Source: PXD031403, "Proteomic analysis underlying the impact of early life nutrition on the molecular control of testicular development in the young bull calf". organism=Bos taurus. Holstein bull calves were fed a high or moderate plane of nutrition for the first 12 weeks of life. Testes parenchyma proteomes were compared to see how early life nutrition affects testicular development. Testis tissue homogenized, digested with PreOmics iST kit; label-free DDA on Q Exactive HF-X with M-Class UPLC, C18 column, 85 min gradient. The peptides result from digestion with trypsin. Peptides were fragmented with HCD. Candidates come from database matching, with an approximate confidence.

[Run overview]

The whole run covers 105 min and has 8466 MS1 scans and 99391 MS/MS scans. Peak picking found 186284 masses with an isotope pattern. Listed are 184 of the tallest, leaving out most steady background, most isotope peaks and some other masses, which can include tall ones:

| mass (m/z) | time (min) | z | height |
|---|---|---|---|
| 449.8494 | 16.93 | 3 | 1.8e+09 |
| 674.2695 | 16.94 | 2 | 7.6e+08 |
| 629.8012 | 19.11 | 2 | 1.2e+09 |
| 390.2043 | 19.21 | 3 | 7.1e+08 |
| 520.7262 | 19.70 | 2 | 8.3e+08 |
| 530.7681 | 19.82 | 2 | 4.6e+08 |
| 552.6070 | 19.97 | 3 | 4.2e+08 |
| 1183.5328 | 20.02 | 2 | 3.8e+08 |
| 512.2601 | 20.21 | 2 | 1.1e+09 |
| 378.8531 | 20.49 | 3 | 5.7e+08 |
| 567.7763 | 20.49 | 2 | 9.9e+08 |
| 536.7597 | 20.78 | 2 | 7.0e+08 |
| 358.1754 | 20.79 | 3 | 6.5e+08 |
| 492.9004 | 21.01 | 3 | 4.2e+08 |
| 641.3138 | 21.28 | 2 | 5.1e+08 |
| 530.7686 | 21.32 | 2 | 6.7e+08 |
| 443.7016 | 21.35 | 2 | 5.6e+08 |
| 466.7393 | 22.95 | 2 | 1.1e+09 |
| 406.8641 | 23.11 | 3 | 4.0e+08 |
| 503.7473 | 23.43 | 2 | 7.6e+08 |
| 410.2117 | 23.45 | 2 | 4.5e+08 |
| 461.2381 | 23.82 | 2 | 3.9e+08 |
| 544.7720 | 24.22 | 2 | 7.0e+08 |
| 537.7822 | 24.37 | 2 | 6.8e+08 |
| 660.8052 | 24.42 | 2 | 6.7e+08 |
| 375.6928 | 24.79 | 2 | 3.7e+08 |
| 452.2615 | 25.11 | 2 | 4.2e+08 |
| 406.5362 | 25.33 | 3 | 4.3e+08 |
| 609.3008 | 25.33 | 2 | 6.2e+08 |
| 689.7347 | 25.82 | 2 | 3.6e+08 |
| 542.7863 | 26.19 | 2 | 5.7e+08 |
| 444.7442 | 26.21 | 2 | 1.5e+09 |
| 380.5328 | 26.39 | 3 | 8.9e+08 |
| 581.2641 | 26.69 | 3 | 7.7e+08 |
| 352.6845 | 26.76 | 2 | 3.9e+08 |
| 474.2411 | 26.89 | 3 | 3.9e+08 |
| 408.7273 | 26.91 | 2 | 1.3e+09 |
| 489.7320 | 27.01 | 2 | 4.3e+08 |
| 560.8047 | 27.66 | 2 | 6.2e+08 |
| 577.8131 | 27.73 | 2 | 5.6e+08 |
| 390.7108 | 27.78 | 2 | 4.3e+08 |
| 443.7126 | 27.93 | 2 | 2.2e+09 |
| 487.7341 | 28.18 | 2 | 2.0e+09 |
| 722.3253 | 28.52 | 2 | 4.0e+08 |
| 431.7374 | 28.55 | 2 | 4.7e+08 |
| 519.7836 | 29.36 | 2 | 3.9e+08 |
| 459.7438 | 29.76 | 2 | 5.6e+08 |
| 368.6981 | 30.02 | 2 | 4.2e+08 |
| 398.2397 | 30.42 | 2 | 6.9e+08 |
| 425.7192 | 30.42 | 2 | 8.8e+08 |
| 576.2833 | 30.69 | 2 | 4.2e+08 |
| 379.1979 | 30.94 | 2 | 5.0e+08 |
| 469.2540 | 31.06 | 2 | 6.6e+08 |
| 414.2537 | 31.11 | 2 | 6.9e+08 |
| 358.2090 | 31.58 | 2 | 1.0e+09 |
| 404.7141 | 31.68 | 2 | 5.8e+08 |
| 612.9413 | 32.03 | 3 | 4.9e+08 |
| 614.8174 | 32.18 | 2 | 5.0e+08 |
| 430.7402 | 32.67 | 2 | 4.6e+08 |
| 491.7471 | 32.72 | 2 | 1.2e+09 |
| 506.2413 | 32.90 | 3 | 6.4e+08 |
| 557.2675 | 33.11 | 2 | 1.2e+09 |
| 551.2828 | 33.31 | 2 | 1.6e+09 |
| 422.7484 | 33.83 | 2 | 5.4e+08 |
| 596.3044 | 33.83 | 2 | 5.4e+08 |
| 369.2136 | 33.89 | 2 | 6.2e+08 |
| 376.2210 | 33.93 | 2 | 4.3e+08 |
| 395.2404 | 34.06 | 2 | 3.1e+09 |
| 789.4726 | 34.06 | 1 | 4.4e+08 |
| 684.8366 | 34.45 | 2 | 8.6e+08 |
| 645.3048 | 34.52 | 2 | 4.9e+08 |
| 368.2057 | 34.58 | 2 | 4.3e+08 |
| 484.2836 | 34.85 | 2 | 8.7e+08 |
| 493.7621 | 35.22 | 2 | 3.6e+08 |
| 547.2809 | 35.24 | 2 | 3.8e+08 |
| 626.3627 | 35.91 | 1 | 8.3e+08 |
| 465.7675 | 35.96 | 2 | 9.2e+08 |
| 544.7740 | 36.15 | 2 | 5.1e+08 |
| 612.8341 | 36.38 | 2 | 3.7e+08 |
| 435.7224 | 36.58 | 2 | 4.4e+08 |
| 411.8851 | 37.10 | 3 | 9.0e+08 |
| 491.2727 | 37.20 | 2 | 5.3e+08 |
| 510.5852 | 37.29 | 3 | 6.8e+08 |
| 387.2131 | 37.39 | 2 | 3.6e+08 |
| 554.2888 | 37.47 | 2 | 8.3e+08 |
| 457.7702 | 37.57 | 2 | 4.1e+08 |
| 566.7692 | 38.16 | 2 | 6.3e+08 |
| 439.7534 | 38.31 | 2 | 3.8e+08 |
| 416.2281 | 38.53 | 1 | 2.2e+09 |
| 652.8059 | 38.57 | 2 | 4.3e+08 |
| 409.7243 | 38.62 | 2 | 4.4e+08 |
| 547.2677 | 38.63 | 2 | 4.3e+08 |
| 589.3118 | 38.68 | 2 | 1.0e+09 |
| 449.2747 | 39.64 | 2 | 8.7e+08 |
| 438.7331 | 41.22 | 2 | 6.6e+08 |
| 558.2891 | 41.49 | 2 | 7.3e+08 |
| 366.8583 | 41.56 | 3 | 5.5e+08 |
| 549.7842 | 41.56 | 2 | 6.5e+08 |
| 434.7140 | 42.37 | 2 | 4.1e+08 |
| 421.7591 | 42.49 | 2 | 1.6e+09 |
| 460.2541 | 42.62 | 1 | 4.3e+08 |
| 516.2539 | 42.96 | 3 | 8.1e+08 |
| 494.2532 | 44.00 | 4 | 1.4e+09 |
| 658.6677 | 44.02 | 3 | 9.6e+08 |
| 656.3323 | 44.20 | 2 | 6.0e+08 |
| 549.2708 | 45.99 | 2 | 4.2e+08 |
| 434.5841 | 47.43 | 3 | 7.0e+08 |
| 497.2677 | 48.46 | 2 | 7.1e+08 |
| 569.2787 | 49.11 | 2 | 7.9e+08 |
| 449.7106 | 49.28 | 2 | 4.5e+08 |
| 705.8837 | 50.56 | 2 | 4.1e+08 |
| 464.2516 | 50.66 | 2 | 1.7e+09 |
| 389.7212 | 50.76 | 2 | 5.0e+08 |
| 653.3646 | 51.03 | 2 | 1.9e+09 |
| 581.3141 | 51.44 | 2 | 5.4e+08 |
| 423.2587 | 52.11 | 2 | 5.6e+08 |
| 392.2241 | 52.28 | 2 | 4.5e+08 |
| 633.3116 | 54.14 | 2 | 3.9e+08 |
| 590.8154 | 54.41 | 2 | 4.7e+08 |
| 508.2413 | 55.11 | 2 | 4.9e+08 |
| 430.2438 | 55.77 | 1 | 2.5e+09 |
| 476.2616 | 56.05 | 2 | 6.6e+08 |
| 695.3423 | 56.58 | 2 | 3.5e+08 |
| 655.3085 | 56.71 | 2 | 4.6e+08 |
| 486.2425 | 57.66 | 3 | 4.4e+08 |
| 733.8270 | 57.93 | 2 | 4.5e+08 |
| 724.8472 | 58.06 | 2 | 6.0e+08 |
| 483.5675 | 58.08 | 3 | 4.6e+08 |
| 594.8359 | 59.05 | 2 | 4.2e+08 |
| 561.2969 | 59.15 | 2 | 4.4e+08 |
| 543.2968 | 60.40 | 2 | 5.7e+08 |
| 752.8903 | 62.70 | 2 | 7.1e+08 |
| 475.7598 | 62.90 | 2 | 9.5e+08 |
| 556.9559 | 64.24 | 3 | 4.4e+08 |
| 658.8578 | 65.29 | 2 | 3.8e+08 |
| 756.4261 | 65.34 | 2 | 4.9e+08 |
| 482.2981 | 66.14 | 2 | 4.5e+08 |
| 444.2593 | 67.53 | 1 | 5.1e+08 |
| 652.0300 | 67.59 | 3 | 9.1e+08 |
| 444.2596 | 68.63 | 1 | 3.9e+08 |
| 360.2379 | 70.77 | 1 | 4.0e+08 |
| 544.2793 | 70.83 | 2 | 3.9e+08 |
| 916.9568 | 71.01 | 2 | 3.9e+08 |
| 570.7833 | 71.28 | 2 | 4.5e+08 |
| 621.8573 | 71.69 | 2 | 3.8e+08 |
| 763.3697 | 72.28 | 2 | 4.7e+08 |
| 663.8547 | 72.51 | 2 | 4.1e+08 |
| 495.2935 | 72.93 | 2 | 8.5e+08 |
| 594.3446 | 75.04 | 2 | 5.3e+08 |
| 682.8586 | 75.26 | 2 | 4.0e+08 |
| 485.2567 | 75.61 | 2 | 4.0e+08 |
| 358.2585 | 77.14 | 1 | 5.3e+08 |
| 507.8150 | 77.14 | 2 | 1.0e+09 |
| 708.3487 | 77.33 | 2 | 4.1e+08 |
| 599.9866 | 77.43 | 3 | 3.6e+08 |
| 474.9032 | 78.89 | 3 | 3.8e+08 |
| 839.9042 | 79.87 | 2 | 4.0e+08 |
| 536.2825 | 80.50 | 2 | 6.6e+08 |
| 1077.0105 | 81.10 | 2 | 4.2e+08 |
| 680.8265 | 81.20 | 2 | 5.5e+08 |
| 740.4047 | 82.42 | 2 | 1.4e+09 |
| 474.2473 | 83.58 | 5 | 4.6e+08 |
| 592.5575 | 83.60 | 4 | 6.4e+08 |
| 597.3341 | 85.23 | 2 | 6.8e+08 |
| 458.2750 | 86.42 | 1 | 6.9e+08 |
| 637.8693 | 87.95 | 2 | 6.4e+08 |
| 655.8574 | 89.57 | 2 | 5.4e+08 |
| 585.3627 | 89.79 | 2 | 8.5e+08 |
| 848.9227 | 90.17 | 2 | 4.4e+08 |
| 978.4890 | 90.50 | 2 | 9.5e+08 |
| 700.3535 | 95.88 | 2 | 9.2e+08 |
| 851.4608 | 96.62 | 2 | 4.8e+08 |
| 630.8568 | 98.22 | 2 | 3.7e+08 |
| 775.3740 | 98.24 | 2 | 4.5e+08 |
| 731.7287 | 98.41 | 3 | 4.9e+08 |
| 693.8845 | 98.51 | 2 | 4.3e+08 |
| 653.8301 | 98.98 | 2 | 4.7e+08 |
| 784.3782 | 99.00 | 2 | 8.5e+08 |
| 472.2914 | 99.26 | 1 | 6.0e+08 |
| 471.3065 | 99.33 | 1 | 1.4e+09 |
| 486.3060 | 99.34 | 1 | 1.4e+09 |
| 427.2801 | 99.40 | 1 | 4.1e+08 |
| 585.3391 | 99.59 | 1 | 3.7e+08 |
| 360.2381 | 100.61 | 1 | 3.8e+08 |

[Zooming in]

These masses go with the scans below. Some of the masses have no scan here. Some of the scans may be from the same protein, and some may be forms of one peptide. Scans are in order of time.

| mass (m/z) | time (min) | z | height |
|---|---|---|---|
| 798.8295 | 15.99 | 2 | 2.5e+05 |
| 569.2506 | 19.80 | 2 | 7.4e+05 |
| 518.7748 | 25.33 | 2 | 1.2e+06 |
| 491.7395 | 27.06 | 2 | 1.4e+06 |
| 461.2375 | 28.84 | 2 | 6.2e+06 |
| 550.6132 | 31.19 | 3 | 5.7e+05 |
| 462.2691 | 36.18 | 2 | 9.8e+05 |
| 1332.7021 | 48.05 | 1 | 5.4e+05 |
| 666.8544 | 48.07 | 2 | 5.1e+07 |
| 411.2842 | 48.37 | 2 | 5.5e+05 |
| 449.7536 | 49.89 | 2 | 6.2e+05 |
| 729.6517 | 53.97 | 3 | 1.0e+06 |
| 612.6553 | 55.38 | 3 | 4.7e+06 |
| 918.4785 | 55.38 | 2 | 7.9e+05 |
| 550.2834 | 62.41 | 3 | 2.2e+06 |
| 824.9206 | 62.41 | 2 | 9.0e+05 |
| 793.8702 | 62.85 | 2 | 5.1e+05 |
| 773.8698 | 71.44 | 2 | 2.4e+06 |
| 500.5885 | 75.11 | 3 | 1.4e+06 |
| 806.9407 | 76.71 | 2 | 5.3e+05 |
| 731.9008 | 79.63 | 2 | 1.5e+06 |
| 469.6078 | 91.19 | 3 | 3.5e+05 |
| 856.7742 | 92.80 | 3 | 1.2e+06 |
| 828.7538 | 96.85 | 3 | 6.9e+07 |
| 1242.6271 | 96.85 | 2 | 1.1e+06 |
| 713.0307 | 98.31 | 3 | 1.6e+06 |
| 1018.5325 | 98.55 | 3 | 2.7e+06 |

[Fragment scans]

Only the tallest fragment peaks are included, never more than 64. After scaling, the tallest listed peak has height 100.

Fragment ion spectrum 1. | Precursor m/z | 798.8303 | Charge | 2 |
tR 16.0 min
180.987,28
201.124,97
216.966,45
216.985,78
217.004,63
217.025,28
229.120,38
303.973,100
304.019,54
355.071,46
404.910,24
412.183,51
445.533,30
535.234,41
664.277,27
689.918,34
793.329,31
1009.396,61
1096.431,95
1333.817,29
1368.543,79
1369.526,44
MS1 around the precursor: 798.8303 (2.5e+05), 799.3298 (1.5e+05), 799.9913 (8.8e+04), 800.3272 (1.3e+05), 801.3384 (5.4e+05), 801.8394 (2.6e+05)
What each peak is:
m/z 535.234: y(5)
m/z 664.277: y(6)
m/z 793.329: y(7)
m/z 1009.396: y(9)
m/z 1096.431: y(10)
m/z 1368.543: y(14)
m/z 229.120: b(2)
m/z 412.183: b(5)-18
m/z 201.124: a(2)
Plausible peptides:
* EVSGGASSEEESGEDK	90%
Protein: HRC protein (HRC, A6QQD7)

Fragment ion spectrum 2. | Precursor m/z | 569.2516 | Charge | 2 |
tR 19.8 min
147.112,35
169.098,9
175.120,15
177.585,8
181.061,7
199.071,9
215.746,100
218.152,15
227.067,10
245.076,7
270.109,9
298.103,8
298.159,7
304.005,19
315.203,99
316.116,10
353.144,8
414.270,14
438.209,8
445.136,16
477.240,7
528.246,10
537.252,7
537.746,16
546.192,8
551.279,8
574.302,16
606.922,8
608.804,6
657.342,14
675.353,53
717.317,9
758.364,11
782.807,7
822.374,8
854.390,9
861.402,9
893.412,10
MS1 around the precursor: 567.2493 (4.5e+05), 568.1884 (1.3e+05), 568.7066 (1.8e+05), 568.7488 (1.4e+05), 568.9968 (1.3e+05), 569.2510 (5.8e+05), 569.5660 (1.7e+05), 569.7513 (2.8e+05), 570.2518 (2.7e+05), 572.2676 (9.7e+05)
What each peak is:
m/z 147.112: y(1)
m/z 218.152: y(2)
m/z 315.203: y(3)
m/z 414.270: y(4)
m/z 574.302: y(5)
m/z 675.353: y(6)
m/z 822.374: y(7)
m/z 893.412: y(8)
m/z 245.076: b(2)
m/z 316.116: b(3)
m/z 657.342: y(6)-18
m/z 438.209: y(8)-18^2+
m/z 227.067: b(2)-18
m/z 298.103: b(3)-18
m/z 445.136: b(4)-18
m/z 546.192: b(5)-18
m/z 537.252: p-64^2+
m/z 169.098: internal PA
Plausible peptides:
* EDAM[Oxidation]TC[Carbamidomethyl]VPAK	99%
Protein: DIAPH1 protein (A0ABI0P1R2)

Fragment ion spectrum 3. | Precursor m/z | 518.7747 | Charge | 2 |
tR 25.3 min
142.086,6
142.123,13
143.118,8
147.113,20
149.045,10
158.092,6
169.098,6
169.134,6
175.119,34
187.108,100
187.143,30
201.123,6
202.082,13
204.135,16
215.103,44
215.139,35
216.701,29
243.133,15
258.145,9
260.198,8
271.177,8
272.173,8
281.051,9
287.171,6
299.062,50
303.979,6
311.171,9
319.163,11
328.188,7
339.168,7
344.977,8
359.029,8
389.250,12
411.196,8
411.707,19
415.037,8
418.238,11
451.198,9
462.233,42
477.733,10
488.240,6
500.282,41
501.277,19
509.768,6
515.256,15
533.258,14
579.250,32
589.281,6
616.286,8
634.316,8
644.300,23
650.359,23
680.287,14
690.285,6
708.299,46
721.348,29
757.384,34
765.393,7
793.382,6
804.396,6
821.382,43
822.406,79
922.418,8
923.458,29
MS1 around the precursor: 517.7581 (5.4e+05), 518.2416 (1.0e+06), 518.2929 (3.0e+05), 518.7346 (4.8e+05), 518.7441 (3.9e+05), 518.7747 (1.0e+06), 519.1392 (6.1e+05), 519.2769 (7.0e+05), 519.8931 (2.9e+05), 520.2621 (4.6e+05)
What each peak is:
m/z 147.113: y(1)
m/z 650.359: y(5)
m/z 765.393: y(6)
m/z 822.406: y(7)
m/z 411.707: y(7)^2+
m/z 923.458: y(8)
m/z 462.233: y(8)^2+
m/z 215.139: b(2)
m/z 258.145: y(2)-18
m/z 804.396: y(7)-18
m/z 187.143: a(2)
m/z 509.768: p-18^2+
Plausible peptides:
* LTGDAFREK	99%
Protein: Thioredoxin domain-containing protein 12 (TXNDC12, Q5E936)
Apparently also in the isolation window: DVLEQM[Oxidation]ER (2+), giving y(1) 175.119, b(2) 215.103, b(3) 328.188, y(3) 451.198, y(5) 708.299, y(6) 821.382

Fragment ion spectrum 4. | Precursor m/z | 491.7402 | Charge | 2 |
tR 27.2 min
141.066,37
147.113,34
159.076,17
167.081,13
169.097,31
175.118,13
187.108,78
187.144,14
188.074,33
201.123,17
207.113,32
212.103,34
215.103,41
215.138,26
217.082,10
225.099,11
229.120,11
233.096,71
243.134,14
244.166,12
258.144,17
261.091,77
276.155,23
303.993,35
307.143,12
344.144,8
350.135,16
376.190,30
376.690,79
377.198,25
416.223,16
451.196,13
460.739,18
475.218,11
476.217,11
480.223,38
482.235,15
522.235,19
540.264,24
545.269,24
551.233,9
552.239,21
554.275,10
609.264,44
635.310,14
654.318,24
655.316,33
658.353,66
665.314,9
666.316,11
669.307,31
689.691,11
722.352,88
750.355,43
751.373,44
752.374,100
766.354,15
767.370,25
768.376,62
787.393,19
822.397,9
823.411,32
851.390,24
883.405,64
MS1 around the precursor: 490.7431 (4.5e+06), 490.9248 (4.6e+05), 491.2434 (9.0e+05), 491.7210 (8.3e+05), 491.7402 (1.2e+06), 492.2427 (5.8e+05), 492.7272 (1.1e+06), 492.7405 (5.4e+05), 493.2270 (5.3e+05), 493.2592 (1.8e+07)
What each peak is:
m/z 147.113: y(1)
m/z 276.155: y(2)
m/z 377.198: y(3)
m/z 540.264: y(4)
m/z 669.307: y(5)
m/z 768.376: y(6)
m/z 883.405: y(7)
m/z 215.103: b(2)
m/z 258.144: y(2)-18
m/z 750.355: y(6)-18
m/z 187.108: a(2)
m/z 344.144: internal DVE
Plausible peptides:
* VDVEYTEK	99%
Protein: 18S rRNA (pseudouridine(1248)-N1)-methyltransferase (EMG1, F1N532)
Apparently also in the isolation window: MELEAM[Oxidation]SR (2+), giving y(1) 175.118, b(2) 261.091, y(4) 480.223, y(5) 609.264, y(6) 722.352, y(7) 851.390

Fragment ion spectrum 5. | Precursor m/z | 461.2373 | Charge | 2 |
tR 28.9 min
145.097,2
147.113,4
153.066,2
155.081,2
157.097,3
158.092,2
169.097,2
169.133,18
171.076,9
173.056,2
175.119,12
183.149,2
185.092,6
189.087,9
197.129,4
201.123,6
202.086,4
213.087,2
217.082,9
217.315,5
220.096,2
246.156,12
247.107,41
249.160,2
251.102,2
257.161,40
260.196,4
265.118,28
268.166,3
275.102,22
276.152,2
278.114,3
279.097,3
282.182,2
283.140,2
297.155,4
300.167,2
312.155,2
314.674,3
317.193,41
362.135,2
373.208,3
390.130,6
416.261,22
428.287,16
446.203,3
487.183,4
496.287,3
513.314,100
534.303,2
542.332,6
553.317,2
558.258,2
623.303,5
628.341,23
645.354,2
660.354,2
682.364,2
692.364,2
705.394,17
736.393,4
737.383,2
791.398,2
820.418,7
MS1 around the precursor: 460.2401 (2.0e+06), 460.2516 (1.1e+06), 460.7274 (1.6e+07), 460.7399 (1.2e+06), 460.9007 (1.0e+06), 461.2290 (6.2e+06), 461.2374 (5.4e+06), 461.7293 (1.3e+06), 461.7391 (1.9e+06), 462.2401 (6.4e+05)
What each peak is:
m/z 147.113: y(1)
m/z 260.196: y(2)
m/z 428.287: y(4)
m/z 542.332: y(5)
m/z 705.394: y(6)
m/z 820.418: y(7)
m/z 217.082: b(2)
m/z 362.135: b(3)-18
m/z 189.087: a(2)
Plausible peptides:
* TDYNPALK	90%
Protein: Ig heavy chain variable region (A0A6B9SBJ6)

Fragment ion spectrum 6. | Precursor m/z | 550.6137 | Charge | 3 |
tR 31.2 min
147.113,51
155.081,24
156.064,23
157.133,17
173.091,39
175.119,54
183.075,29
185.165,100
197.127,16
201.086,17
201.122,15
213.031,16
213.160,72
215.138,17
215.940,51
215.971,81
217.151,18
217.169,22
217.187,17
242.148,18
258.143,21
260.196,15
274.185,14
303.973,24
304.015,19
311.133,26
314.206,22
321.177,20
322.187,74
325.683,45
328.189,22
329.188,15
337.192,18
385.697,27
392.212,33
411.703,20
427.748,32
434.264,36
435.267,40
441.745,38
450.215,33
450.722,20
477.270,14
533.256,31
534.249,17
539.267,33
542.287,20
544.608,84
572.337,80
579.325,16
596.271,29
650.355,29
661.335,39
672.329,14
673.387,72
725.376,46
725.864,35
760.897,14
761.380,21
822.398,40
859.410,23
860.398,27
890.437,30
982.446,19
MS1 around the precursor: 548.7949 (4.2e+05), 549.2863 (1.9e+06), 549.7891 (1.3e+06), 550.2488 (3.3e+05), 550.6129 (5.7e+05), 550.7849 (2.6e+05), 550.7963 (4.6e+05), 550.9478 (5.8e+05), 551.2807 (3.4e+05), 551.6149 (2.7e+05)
Relative to scan 3, the neutral mass is about 613.28 Da heavier. The peaks in common include that scan's y(1), y(5), y(7) and y(7)^2+.
What each peak is:
m/z 147.113: y(1)
m/z 579.325: y(4)
m/z 650.355: y(5)
m/z 325.683: y(5)^2+
m/z 822.398: y(7)
m/z 411.703: y(7)^2+
m/z 661.335: y(11)^2+
m/z 725.376: y(12)^2+
m/z 760.897: y(13)^2+
m/z 201.086: b(2)
m/z 258.143: y(2)-18
m/z 183.075: b(2)-18
m/z 311.133: b(3)-18
m/z 596.271: b(5)-18
m/z 982.446: b(9)-18
m/z 173.091: a(2)
m/z 544.608: p-18^3+
Plausible peptides:
* EAQERLTGDAFREK	99%
Protein: Thioredoxin domain-containing protein 12 (TXNDC12, Q5E936)

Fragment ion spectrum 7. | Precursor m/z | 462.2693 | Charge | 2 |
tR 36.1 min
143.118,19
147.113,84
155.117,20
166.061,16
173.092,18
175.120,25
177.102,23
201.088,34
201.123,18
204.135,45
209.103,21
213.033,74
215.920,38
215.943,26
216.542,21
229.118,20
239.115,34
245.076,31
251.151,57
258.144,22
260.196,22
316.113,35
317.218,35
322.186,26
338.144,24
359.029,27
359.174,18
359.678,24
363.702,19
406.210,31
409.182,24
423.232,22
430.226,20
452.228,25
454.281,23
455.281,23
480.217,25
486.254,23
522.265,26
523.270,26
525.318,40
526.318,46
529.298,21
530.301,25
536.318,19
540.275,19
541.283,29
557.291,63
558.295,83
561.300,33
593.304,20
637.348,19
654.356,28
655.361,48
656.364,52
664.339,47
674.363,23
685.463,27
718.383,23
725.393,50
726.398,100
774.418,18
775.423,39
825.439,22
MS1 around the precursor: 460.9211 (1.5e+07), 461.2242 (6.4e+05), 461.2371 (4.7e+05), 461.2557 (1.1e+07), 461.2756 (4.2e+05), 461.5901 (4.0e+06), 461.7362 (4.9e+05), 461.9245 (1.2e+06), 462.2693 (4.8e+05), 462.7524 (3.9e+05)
What each peak is:
m/z 147.113: y(1)
m/z 260.196: y(2)
m/z 480.217: b(4)
m/z 593.304: b(5)
m/z 664.339: b(6)
m/z 452.228: a(4)
Plausible peptides:
* HDNIIAIK	90%
Protein: Mitogen-activated protein kinase 7 (MAPK7, A5PKJ4)
Apparently also in the isolation window: KLDEAVAEAHLGK (3+), giving y(2) 204.135, y(3) 317.218, b(4) 486.254, b(5) 557.291, y(6) 654.356, b(6) 656.364, y(7) 725.393

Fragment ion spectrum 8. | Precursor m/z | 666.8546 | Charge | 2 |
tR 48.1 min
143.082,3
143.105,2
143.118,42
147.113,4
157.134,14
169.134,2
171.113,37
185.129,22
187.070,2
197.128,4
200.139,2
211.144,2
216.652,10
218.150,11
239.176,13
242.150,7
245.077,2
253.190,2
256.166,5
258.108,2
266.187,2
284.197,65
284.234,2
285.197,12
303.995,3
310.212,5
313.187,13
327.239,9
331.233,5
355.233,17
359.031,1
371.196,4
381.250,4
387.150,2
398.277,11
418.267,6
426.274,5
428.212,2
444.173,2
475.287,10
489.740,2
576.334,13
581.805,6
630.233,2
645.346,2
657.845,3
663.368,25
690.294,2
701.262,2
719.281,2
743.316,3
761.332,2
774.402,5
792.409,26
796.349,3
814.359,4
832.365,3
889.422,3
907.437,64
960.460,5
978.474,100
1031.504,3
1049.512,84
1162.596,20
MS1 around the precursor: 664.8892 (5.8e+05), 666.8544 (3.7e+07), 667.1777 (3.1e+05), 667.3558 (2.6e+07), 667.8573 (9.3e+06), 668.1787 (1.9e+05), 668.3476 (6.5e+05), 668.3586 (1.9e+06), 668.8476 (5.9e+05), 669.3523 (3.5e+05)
What each peak is:
m/z 147.113: y(1)
m/z 218.150: y(2)
m/z 331.233: y(3)
m/z 418.267: y(4)
m/z 475.287: y(5)
m/z 576.334: y(6)
m/z 663.368: y(7)
m/z 792.409: y(8)
m/z 907.437: y(9)
m/z 978.474: y(10)
m/z 489.740: y(10)^2+
m/z 1049.512: y(11)
m/z 1162.596: y(12)
m/z 581.805: y(12)^2+
m/z 171.113: b(2)
m/z 284.197: b(3)
m/z 355.233: b(4)
m/z 426.274: b(5)
m/z 200.139: y(2)-18
m/z 774.402: y(8)-18
m/z 889.422: y(9)-18
m/z 960.460: y(10)-18
m/z 1031.504: y(11)-18
m/z 266.187: b(3)-18
m/z 143.118: a(2)
m/z 327.239: a(4)
m/z 398.277: a(5)
m/z 657.845: p-18^2+
m/z 143.082: internal AA
m/z 157.134: internal LA-28
m/z 185.129: internal LA
m/z 187.070: internal AD
m/z 245.077: internal DE
m/z 256.166: internal LAA
m/z 258.108: internal AAD
m/z 371.196: internal LAAD
m/z 387.150: internal AADE
Plausible peptides:
* GILAADESTGSIAK	99%
Protein: Fructose-bisphosphate aldolase (ALDOA, A0ABI0NJ70)

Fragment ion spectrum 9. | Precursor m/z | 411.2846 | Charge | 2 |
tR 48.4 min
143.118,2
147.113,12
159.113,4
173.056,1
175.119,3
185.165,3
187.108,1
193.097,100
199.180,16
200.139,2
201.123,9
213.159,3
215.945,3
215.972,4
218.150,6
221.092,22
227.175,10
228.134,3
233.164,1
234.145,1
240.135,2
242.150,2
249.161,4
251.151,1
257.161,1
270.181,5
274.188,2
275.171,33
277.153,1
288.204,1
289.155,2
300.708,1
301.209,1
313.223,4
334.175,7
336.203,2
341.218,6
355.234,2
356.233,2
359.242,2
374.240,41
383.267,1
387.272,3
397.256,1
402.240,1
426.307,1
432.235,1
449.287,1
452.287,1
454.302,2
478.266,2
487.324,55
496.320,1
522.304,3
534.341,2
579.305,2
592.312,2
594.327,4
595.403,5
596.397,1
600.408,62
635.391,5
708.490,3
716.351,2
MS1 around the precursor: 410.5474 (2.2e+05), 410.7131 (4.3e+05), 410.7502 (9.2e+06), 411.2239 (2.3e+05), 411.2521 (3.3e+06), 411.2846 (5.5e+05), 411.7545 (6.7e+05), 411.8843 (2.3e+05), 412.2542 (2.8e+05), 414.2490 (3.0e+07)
What each peak is:
m/z 147.113: y(1)
m/z 397.256: y(3)
m/z 496.320: y(4)
m/z 595.403: y(5)
m/z 708.490: y(6)
m/z 227.175: b(2)
m/z 199.180: a(2)
Plausible peptides:
* ILVVHLK	90%
Protein: Ubiquitin carboxyl-terminal hydrolase 4 (USP4, A6QR55)
Apparently also in the isolation window: GYILVGAK (2+), giving y(2) 218.150, b(2) 221.092, y(3) 275.171, b(3) 334.175, y(4) 374.240, y(5) 487.324, y(6) 600.408

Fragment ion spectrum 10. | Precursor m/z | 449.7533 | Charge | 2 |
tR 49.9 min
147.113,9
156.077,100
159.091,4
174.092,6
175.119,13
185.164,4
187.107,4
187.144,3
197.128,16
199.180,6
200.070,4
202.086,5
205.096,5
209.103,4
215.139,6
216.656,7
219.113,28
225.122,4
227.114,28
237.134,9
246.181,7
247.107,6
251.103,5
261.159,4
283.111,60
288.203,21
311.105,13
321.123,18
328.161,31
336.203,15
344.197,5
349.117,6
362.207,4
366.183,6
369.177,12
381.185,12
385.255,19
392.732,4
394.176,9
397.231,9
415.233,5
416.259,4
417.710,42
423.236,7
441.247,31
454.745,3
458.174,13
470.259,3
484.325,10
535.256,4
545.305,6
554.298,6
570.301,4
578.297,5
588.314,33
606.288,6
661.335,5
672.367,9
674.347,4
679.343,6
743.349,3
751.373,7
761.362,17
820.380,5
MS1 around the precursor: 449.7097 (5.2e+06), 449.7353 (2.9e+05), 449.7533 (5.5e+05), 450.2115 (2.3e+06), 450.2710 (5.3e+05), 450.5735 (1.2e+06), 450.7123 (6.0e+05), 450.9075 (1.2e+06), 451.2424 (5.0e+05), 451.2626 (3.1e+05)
What each peak is:
m/z 175.119: y(1)
m/z 288.203: y(2)
m/z 385.255: y(3)
m/z 484.325: y(4)
m/z 441.247: p-17^2+
Plausible peptides:
* EDGIVPLR	90%
Protein: Thioredoxin-like protein 1 (TXNL1, A0AAA9SQ31)

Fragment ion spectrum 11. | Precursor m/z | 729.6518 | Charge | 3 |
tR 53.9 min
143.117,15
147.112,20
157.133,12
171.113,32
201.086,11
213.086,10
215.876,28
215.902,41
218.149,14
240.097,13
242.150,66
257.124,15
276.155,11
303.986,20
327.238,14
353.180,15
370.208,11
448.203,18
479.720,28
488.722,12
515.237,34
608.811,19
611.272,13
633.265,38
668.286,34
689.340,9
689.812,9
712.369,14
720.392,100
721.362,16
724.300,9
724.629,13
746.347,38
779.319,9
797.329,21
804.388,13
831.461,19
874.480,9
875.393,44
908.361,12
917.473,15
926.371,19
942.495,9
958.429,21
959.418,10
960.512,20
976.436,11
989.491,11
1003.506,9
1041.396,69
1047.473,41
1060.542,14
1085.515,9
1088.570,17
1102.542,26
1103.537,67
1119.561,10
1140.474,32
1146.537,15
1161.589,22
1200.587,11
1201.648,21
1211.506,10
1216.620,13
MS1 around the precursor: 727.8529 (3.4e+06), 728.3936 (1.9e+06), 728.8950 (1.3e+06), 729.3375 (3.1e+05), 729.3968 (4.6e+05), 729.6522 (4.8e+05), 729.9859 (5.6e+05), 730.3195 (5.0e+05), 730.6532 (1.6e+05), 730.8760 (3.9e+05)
What each peak is:
m/z 147.112: y(1)
m/z 276.155: y(2)
m/z 448.203: y(4)
m/z 611.272: y(5)
m/z 668.286: y(6)
m/z 797.329: y(7)
m/z 926.371: y(8)
m/z 1041.396: y(9)
m/z 1140.474: y(10)
m/z 1211.506: y(11)
m/z 633.265: b(5)
m/z 746.347: b(6)
m/z 875.393: b(7)
m/z 976.436: b(8)
m/z 488.722: b(8)^2+
m/z 1047.473: b(9)
m/z 1146.537: b(10)
m/z 779.319: y(7)-18
m/z 908.361: y(8)-18
m/z 958.429: b(8)-18
m/z 959.418: b(8)-17
m/z 479.720: b(8)-18^2+
m/z 515.237: b(9)-18^2+
m/z 143.117: internal AV-28
m/z 171.113: internal AV
Plausible peptides:
* RDTEMLETAVDEEGYGDEK	99%
Protein: FMR1 neighbor (FMR1NB, F1N5M5)

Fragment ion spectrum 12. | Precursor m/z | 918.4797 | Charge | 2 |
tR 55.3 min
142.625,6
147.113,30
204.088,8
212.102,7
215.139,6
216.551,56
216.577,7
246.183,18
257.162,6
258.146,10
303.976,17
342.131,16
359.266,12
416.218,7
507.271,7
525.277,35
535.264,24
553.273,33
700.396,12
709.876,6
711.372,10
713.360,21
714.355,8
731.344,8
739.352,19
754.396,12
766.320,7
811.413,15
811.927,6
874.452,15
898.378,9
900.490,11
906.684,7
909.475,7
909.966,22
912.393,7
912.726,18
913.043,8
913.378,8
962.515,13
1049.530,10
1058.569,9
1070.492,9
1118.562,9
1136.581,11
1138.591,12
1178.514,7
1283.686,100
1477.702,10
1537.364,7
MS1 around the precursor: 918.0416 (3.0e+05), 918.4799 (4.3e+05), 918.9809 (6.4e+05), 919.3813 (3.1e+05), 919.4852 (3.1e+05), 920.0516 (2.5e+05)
What each peak is:
m/z 147.113: y(1)
m/z 246.183: y(2)
m/z 359.266: y(3)
m/z 700.396: y(6)
m/z 874.452: y(8)
m/z 1058.569: y(10)
m/z 1283.686: y(12)
m/z 754.396: y(14)^2+
m/z 811.413: y(15)^2+
m/z 215.139: b(2)
m/z 416.218: b(4)
m/z 553.273: b(5)
m/z 962.515: b(9)
m/z 1049.530: b(10)
m/z 525.277: b(10)^2+
m/z 1136.581: b(11)
m/z 1477.702: b(14)
m/z 739.352: b(14)^2+
m/z 535.264: b(5)-18
m/z 1118.562: b(11)-18
m/z 909.475: p-18^2+
m/z 909.966: p-17^2+
m/z 342.131: internal PED
Plausible peptides:
* TINSHPQALSSPEDLVK	99%
Protein: Ubiquitin like modifier activating enzyme 7 (UBA7, F6Q4D3)

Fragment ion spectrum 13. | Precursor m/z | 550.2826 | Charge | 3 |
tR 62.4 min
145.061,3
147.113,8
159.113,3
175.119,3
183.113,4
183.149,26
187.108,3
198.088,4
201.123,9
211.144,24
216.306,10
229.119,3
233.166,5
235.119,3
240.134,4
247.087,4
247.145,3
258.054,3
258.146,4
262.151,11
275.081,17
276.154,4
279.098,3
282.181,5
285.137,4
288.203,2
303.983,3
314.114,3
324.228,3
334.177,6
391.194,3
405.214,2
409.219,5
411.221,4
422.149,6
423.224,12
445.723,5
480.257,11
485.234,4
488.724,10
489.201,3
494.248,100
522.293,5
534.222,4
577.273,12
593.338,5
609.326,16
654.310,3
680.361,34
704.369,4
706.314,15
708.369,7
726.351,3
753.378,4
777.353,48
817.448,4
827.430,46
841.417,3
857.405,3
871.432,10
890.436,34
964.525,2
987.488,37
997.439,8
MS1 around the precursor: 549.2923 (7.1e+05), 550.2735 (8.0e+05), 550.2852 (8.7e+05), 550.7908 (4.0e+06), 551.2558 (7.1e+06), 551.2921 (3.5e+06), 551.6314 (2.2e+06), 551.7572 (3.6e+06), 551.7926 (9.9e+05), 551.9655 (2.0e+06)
What each peak is:
m/z 147.113: y(1)
m/z 654.310: y(5)
m/z 753.378: y(6)
m/z 890.436: y(7)
m/z 445.723: y(7)^2+
m/z 987.488: y(8)
m/z 494.248: y(8)^2+
m/z 145.061: b(2)
m/z 708.369: y(12)-18^2+
m/z 198.088: b(3)-18
m/z 240.134: internal ASV-18
m/z 258.146: internal ASV
m/z 334.177: internal SVF
m/z 405.214: internal ASVF
Plausible peptides:
* GSASVFIPHVTENYK	90%
Protein: Ubiquitin like modifier activating enzyme 7 (UBA7, F6Q4D3)
Apparently also in the isolation window: IPLAEWESR (2+), giving y(1) 175.119, b(2) 211.144, y(2) 262.151, b(3) 324.228, y(3) 391.194, y(4) 577.273, y(5) 706.314, y(6) 777.353

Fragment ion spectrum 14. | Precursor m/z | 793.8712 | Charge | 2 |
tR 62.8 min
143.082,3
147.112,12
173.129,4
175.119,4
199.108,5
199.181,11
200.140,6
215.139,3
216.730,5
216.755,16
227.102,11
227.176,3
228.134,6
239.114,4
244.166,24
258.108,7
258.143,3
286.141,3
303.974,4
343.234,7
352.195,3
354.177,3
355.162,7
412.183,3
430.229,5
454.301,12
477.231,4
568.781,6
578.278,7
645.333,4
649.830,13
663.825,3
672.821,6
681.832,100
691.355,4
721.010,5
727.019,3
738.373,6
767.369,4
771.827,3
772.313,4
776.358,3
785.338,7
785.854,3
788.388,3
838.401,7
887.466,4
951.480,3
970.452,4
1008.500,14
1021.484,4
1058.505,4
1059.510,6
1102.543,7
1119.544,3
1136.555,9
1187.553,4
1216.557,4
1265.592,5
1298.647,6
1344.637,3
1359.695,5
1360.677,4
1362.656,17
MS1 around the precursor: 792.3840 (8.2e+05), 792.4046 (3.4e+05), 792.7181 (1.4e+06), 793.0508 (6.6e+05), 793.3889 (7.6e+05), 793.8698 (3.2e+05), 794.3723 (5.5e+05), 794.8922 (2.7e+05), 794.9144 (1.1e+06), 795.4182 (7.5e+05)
What each peak is:
m/z 147.112: y(1)
m/z 244.166: y(2)
m/z 343.234: y(3)
m/z 1058.505: y(9)
m/z 1187.553: y(10)
m/z 143.082: b(2)
Plausible peptides:
* AAEQEEDWDAVVPK	90%
Protein: 18S rRNA (pseudouridine(1248)-N1)-methyltransferase (EMG1, F1N532)

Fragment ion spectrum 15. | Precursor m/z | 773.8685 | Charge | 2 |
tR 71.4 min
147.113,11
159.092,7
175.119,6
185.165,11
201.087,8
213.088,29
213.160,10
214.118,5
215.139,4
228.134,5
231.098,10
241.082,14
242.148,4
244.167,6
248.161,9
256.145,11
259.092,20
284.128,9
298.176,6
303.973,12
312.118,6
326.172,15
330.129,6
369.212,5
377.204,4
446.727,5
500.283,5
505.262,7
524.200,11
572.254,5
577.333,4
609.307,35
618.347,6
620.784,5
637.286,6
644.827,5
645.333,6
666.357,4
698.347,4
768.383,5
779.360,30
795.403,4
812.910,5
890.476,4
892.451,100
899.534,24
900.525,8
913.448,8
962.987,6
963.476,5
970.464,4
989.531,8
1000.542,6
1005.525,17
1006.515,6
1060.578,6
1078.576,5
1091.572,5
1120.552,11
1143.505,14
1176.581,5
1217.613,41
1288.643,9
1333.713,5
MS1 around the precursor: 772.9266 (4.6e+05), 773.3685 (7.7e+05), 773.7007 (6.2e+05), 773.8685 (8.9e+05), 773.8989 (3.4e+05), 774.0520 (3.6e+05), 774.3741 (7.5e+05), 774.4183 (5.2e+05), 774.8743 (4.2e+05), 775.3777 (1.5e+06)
What each peak is:
m/z 147.113: y(1)
m/z 248.161: y(2)
m/z 377.204: y(3)
m/z 779.360: y(6)
m/z 892.451: y(7)
m/z 446.727: y(7)^2+
m/z 1005.525: y(8)
m/z 1120.552: y(9)
m/z 1217.613: y(10)
m/z 609.307: y(10)^2+
m/z 1288.643: y(11)
m/z 644.827: y(11)^2+
m/z 259.092: b(2)
m/z 330.129: b(3)
m/z 768.383: b(7)
m/z 241.082: b(2)-18
m/z 312.118: b(3)-18
m/z 524.200: b(5)-18
m/z 637.286: b(6)-18
m/z 231.098: a(2)
m/z 201.087: internal EA
m/z 213.088: internal PD
m/z 326.172: internal PDI
m/z 645.333: y(11)^2+ isotope
Plausible peptides:
* EEAPDILC[Carbamidomethyl]LQ[Deamidated]ETK	60%
Protein: DNA repair nuclease/redox regulator APEX1 (APEX1, P23196), if the peptide is right

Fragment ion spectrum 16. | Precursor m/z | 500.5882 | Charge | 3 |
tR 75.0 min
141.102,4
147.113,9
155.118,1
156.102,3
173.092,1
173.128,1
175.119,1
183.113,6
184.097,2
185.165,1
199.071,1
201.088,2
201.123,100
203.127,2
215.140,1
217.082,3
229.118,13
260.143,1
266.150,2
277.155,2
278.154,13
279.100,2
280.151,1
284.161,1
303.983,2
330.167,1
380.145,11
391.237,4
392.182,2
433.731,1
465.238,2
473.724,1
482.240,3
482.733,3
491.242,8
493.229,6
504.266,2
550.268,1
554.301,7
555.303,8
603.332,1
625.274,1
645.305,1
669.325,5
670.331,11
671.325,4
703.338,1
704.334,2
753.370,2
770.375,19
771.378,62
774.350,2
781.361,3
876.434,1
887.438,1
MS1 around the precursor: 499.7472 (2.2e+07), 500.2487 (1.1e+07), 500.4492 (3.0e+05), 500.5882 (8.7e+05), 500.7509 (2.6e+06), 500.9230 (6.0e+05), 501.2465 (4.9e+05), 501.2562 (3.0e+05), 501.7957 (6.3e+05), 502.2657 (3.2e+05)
What each peak is:
m/z 175.119: y(1)
m/z 645.305: y(5)
m/z 774.350: y(6)
m/z 887.438: y(7)
m/z 201.088: b(2)
m/z 173.092: a(2)
Plausible peptides:
* EAIVAEIEDFHAR	80%
* DYVLQETM[Oxidation]IIMK	5%
Protein: Mitogen-activated protein kinase 7 (MAPK7, A5PKJ4), if the peptide is right

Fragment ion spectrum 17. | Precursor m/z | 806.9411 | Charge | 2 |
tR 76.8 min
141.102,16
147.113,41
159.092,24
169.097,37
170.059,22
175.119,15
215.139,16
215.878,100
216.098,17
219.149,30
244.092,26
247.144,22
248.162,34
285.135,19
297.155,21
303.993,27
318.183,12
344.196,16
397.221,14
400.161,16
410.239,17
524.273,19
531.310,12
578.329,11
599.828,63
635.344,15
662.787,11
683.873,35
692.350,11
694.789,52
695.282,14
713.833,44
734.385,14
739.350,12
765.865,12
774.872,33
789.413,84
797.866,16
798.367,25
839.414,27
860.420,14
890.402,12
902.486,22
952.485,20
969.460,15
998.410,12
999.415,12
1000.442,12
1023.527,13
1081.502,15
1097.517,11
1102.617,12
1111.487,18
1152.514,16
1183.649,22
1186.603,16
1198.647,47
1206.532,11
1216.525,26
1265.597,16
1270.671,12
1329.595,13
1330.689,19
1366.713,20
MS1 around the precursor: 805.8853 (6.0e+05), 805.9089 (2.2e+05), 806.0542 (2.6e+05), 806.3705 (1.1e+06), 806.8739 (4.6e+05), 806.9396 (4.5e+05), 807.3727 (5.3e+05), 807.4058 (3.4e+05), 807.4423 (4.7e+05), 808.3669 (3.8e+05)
What each peak is:
m/z 147.113: y(1)
m/z 635.344: y(5)
m/z 692.350: y(6)
m/z 789.413: y(7)
m/z 902.486: y(8)
m/z 1198.647: y(11)
m/z 599.828: y(11)^2+
m/z 1366.713: y(13)
m/z 683.873: y(13)^2+
m/z 247.144: b(2)
m/z 344.196: b(3)
m/z 397.221: b(4)-18
m/z 219.149: a(2)
m/z 297.155: internal PAQ
m/z 410.239: internal PAQL
m/z 578.329: internal PAPAQL
Plausible peptides:
* VFPAPAQLPGPVYEK	99%
Protein: Rho GTPase activating protein 4 (ARHGAP4, A0A3Q1MFN1)

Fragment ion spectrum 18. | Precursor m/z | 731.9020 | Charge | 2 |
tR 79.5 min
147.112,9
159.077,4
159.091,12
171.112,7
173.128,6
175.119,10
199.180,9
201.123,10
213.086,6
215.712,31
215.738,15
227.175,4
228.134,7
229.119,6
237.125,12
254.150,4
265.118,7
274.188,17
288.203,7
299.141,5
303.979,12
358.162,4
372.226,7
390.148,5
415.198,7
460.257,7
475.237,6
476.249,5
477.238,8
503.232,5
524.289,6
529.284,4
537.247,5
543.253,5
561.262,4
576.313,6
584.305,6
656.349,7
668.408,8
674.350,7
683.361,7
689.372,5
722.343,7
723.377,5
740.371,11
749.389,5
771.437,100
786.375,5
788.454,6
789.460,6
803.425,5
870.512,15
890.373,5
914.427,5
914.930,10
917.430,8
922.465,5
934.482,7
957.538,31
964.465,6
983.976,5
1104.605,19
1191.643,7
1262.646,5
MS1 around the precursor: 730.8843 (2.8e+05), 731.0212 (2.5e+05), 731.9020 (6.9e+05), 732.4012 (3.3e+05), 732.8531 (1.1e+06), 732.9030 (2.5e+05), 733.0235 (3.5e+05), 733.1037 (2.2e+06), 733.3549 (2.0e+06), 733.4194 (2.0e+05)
What each peak is:
m/z 175.119: y(1)
m/z 274.188: y(2)
m/z 476.249: y(4)
m/z 771.437: y(7)
m/z 870.512: y(8)
m/z 957.538: y(9)
m/z 1104.605: y(10)
m/z 1191.643: y(11)
m/z 171.112: b(2)
m/z 254.150: b(3)-18
m/z 674.350: b(7)-18
m/z 723.377: p-17^2+
Plausible peptides:
* IGTSFSVPVVSDVR	99%
Protein: 18S rRNA (pseudouridine(1248)-N1)-methyltransferase (EMG1, F1N532)

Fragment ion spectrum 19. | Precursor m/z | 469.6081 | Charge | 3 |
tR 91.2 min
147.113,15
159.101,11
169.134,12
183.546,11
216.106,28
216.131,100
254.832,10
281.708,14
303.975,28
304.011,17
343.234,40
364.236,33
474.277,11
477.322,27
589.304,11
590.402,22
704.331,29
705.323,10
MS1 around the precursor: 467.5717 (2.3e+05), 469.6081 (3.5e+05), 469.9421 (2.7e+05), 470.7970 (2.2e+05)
What each peak is:
m/z 147.113: y(1)
m/z 343.234: y(3)
m/z 474.277: y(4)
m/z 589.304: y(5)
m/z 704.331: y(6)
m/z 364.236: b(3)
m/z 477.322: b(4)
m/z 590.402: b(5)
Plausible peptides:
* LLHLLLDDMPVK	99%
Protein: Nucleoporin 205 (NUP205, A0A3Q1N4S4)

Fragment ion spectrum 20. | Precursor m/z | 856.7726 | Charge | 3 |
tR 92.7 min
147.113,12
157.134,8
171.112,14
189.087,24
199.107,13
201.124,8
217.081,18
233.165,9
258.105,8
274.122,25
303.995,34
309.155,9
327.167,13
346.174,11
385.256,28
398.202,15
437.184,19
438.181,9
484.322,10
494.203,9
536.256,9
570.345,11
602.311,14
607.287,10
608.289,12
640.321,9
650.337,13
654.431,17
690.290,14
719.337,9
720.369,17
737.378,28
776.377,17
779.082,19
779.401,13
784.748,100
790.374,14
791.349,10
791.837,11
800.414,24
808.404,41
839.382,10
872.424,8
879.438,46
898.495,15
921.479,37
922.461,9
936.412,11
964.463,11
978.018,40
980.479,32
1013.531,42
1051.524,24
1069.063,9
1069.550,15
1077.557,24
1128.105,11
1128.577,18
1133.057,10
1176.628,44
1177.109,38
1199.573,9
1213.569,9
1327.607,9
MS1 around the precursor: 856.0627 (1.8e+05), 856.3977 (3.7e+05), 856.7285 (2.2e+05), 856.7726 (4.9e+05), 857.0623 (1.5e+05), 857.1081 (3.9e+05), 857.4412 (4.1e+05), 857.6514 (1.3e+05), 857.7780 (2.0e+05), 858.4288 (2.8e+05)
What each peak is:
m/z 385.256: y(3)
m/z 484.322: y(4)
m/z 654.431: y(6)
m/z 898.495: y(8)
m/z 570.345: y(10)^2+
m/z 800.414: y(14)^2+
m/z 921.479: y(16)^2+
m/z 978.018: y(17)^2+
m/z 1013.531: y(18)^2+
m/z 1077.557: y(19)^2+
m/z 1128.105: y(20)^2+
m/z 1176.628: y(21)^2+
m/z 784.748: y(21)^3+
m/z 217.081: b(2)
m/z 1199.573: b(11)
m/z 1069.063: y(19)-17^2+
m/z 839.382: b(8)-17
m/z 189.087: a(2)
m/z 309.155: internal PTQ-18
m/z 327.167: internal PTQ
m/z 398.202: internal PTQA
Plausible peptides:
* SEPTQALELTEDDIKEDGIVPLR	99%
Protein: Thioredoxin-like protein 1 (TXNL1, A0AAA9SQ31)
Apparently also in the isolation window: LC[Carbamidomethyl]YVALDFEQEM[Oxidation]ATAASSSSLEK (3+), giving y(1) 147.113, b(2) 274.122, b(3) 437.184, b(4) 536.256, b(5) 607.287, y(6) 650.337, b(6) 720.369, y(8) 808.404, y(9) 879.438, y(11) 1051.524, y(13) 1327.607

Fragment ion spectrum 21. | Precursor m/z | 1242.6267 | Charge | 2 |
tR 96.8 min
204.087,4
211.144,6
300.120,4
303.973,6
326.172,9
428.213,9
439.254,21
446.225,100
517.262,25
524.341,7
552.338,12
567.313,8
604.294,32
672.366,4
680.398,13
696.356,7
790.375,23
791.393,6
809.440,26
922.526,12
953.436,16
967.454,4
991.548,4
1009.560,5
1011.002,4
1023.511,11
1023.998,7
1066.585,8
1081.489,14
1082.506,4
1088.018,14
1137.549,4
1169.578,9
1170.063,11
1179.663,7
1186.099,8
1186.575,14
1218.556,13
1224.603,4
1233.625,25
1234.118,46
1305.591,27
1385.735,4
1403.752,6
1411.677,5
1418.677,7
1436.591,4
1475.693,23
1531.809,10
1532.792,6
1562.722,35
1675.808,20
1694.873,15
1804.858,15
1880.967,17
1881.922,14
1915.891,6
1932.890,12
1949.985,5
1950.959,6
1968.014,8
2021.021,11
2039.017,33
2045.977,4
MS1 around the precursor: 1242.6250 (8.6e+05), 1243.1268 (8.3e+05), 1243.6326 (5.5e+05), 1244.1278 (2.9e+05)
What each peak is:
m/z 446.225: y(4)
m/z 517.262: y(5)
m/z 604.294: y(6)
m/z 790.375: y(7)
m/z 953.436: y(8)
m/z 1081.489: y(9)
m/z 1218.556: y(10)
m/z 1305.591: y(11)
m/z 1418.677: y(12)
m/z 1475.693: y(13)
m/z 1562.722: y(14)
m/z 1675.808: y(15)
m/z 1804.858: y(16)
m/z 1932.890: y(17)
m/z 2045.977: y(18)
m/z 1023.511: y(18)^2+
m/z 1088.018: y(19)^2+
m/z 1137.549: y(20)^2+
m/z 211.144: b(2)
m/z 439.254: b(4)
m/z 552.338: b(5)
m/z 680.398: b(6)
m/z 809.440: b(7)
m/z 922.526: b(8)
m/z 1009.560: b(9)
m/z 1066.585: b(10)
m/z 1179.663: b(11)
m/z 1403.752: b(13)
m/z 1531.809: b(14)
m/z 1694.873: b(15)
m/z 1880.967: b(16)
m/z 2039.017: b(18)
m/z 1169.578: b(21)^2+
m/z 428.213: y(4)-18
m/z 1915.891: y(17)-17
m/z 991.548: b(9)-18
m/z 1385.735: b(13)-18
m/z 1949.985: b(17)-18
m/z 1950.959: b(17)-17
m/z 2021.021: b(18)-18
m/z 1011.002: b(18)-18^2+
m/z 524.341: a(5)
m/z 1233.625: p-18^2+
m/z 1234.118: p-17^2+
m/z 300.120: internal PSD
m/z 326.172: internal PVE
m/z 567.313: internal PVELQ
m/z 696.356: internal PVELQE
Plausible peptides:
* LPVELQELSGLSHQYWSAPSDK	99%
Protein: DNA repair nuclease/redox regulator APEX1 (APEX1, P23196)

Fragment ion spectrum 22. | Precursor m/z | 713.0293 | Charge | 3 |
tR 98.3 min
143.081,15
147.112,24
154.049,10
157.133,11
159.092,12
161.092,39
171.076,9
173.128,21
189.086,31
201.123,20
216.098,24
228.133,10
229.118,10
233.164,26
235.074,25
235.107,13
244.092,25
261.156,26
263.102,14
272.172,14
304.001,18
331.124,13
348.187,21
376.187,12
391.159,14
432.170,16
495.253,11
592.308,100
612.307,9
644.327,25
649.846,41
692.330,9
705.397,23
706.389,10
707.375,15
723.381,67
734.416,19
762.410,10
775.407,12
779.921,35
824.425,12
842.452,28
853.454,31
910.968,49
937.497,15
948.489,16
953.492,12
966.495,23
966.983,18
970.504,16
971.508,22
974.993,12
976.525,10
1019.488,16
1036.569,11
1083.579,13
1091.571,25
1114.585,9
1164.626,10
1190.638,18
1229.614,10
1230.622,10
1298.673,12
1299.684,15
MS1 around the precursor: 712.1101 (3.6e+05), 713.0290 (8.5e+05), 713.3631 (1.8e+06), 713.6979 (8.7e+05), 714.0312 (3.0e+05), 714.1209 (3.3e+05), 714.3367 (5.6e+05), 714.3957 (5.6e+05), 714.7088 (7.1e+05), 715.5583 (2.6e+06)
What each peak is:
m/z 147.112: y(1)
m/z 261.156: y(2)
m/z 348.187: y(3)
m/z 495.253: y(4)
m/z 592.308: y(5)
m/z 705.397: y(6)
m/z 842.452: y(7)
m/z 970.504: y(8)
m/z 1083.579: y(9)
m/z 1298.673: y(11)
m/z 649.846: y(11)^2+
m/z 723.381: y(12)^2+
m/z 779.921: y(13)^2+
m/z 853.454: y(14)^2+
m/z 910.968: y(15)^2+
m/z 974.993: y(16)^2+
m/z 189.086: b(2)
m/z 432.170: b(4)
m/z 692.330: b(6)
m/z 953.492: y(8)-17
m/z 966.495: y(16)-17^2+
m/z 171.076: b(2)-18
m/z 161.092: a(2)
m/z 216.098: internal SQ
m/z 235.107: internal FS
m/z 244.092: internal QD
m/z 263.102: internal DF
m/z 331.124: internal SQD
m/z 376.187: internal DFL
m/z 391.159: internal QDF
m/z 1299.684: y(11) isotope
Plausible peptides:
* TSQDFLFSQLQHLPFSNK	99%
Protein: Nucleoporin 205 (NUP205, A0A3Q1N4S4)

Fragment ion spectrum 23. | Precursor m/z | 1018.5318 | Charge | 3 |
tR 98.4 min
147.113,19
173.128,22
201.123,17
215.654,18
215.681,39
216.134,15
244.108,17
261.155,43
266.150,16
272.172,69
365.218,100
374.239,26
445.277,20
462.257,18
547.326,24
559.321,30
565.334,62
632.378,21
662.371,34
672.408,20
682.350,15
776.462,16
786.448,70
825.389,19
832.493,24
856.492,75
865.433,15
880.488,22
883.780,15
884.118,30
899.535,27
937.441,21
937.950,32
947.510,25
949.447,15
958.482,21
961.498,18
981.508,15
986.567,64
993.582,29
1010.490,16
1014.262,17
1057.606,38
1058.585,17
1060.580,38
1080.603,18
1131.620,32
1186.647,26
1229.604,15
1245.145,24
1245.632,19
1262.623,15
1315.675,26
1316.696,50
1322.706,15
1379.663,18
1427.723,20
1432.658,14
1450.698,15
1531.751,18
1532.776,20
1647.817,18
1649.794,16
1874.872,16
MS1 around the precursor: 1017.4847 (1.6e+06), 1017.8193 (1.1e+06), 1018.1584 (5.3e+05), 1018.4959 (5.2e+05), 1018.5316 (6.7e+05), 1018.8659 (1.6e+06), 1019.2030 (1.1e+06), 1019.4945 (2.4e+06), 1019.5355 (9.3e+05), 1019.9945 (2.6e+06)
What each peak is:
m/z 147.113: y(1)
m/z 261.155: y(2)
m/z 374.239: y(3)
m/z 445.277: y(4)
m/z 559.321: y(5)
m/z 672.408: y(6)
m/z 786.448: y(7)
m/z 899.535: y(8)
m/z 986.567: y(9)
m/z 1057.606: y(10)
m/z 1186.647: y(11)
m/z 1315.675: y(12)
m/z 1531.751: y(14)
m/z 1245.145: y(24)^2+
m/z 201.123: b(2)
m/z 565.334: b(6)
m/z 832.493: b(9)
m/z 1080.603: b(11)
m/z 1427.723: y(13)-17
m/z 547.326: b(6)-18
m/z 173.128: a(2)
m/z 266.150: internal PPA
m/z 365.218: internal VPPA
Plausible peptides:
* TVPPAVPGITFLSGGQSEEEASINLNAINK	99%
Protein: Fructose-bisphosphate aldolase (ALDOA, A0ABI0NJ70)
Apparently also in the isolation window: GWFDSEGQALDGISISDLK (2+), giving b(2) 244.108, y(4) 462.257, y(6) 662.371, y(9) 947.510, y(11) 1131.620, y(15) 1532.776, y(16) 1647.817

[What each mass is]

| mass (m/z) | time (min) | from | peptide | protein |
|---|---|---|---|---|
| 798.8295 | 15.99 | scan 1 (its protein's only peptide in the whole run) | EVSGGASSEEESGEDK | HRC (rests on one peptide) |
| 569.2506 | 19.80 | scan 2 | EDAM[Oxidation]TC[Carbamidomethyl]VPAK | DIAPH1 protein (A0ABI0P1R2) |
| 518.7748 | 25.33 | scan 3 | LTGDAFREK | TXNDC12 |
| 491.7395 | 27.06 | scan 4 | VDVEYTEK | EMG1 |
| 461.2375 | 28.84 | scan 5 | TDYNPALK | Ig heavy chain variable region (A0A6B9SBJ6) |
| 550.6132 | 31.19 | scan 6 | EAQERLTGDAFREK | TXNDC12 |
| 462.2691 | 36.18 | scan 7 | HDNIIAIK | MAPK7 |
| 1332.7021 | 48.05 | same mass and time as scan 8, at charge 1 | GILAADESTGSIAK | ALDOA |
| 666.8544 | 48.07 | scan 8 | GILAADESTGSIAK | ALDOA |
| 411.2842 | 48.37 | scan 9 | ILVVHLK | USP4 |
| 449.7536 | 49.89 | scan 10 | EDGIVPLR | TXNL1 |
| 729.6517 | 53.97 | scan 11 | RDTEMLETAVDEEGYGDEK | FMR1NB |
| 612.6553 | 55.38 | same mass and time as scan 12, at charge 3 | TINSHPQALSSPEDLVK | UBA7 |
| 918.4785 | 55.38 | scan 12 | TINSHPQALSSPEDLVK | UBA7 |
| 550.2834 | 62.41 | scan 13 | GSASVFIPHVTENYK | UBA7 |
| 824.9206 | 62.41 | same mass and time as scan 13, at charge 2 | GSASVFIPHVTENYK | UBA7 |
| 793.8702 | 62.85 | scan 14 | AAEQEEDWDAVVPK | EMG1 |
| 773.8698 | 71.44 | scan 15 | EEAPDILC[Carbamidomethyl]LQ[Deamidated]ETK (uncertain) | APEX1, if the peptide is right |
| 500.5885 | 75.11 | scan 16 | EAIVAEIEDFHAR (uncertain) | MAPK7, if the peptide is right |
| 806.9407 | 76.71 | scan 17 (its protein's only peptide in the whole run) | VFPAPAQLPGPVYEK | ARHGAP4 (rests on one peptide) |
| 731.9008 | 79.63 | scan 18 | IGTSFSVPVVSDVR | EMG1 |
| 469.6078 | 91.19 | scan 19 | LLHLLLDDMPVK | NUP205 |
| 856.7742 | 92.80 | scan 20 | SEPTQALELTEDDIKEDGIVPLR | TXNL1 |
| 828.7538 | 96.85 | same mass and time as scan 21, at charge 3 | LPVELQELSGLSHQYWSAPSDK | APEX1 |
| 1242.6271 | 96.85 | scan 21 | LPVELQELSGLSHQYWSAPSDK | APEX1 |
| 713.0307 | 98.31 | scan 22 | TSQDFLFSQLQHLPFSNK | NUP205 |
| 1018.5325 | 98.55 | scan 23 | TVPPAVPGITFLSGGQSEEEASINLNAINK | ALDOA |

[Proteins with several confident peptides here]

- Scans 3 and 6: 2 peptides of Thioredoxin domain-containing protein 12 (TXNDC12, Q5E936). These scans cover residues 153-166 of its 172 residues.
- Scans 4, 14 and 18: 3 peptides of 18S rRNA (pseudouridine(1248)-N1)-methyltransferase (EMG1, F1N532). These scans cover residues 118-131, 277-290 and 311-318 of its 347 residues.
- Scans 8 and 23: 2 peptides of Fructose-bisphosphate aldolase (ALDOA, A0ABI0NJ70). These scans cover residues 110-123 and 341-370 of its 445 residues.
- Scans 10 and 20: 2 peptides of Thioredoxin-like protein 1 (TXNL1, A0AAA9SQ31). These scans cover residues 212-234 of its 309 residues.
- Scans 12 and 13: 2 peptides of Ubiquitin like modifier activating enzyme 7 (UBA7, F6Q4D3). These scans cover residues 568-582 and 627-643 of its 1001 residues.
- Scans 19 and 22: 2 peptides of Nucleoporin 205 (NUP205, A0A3Q1N4S4). These scans cover residues 1110-1127 and 1163-1174 of its 2036 residues.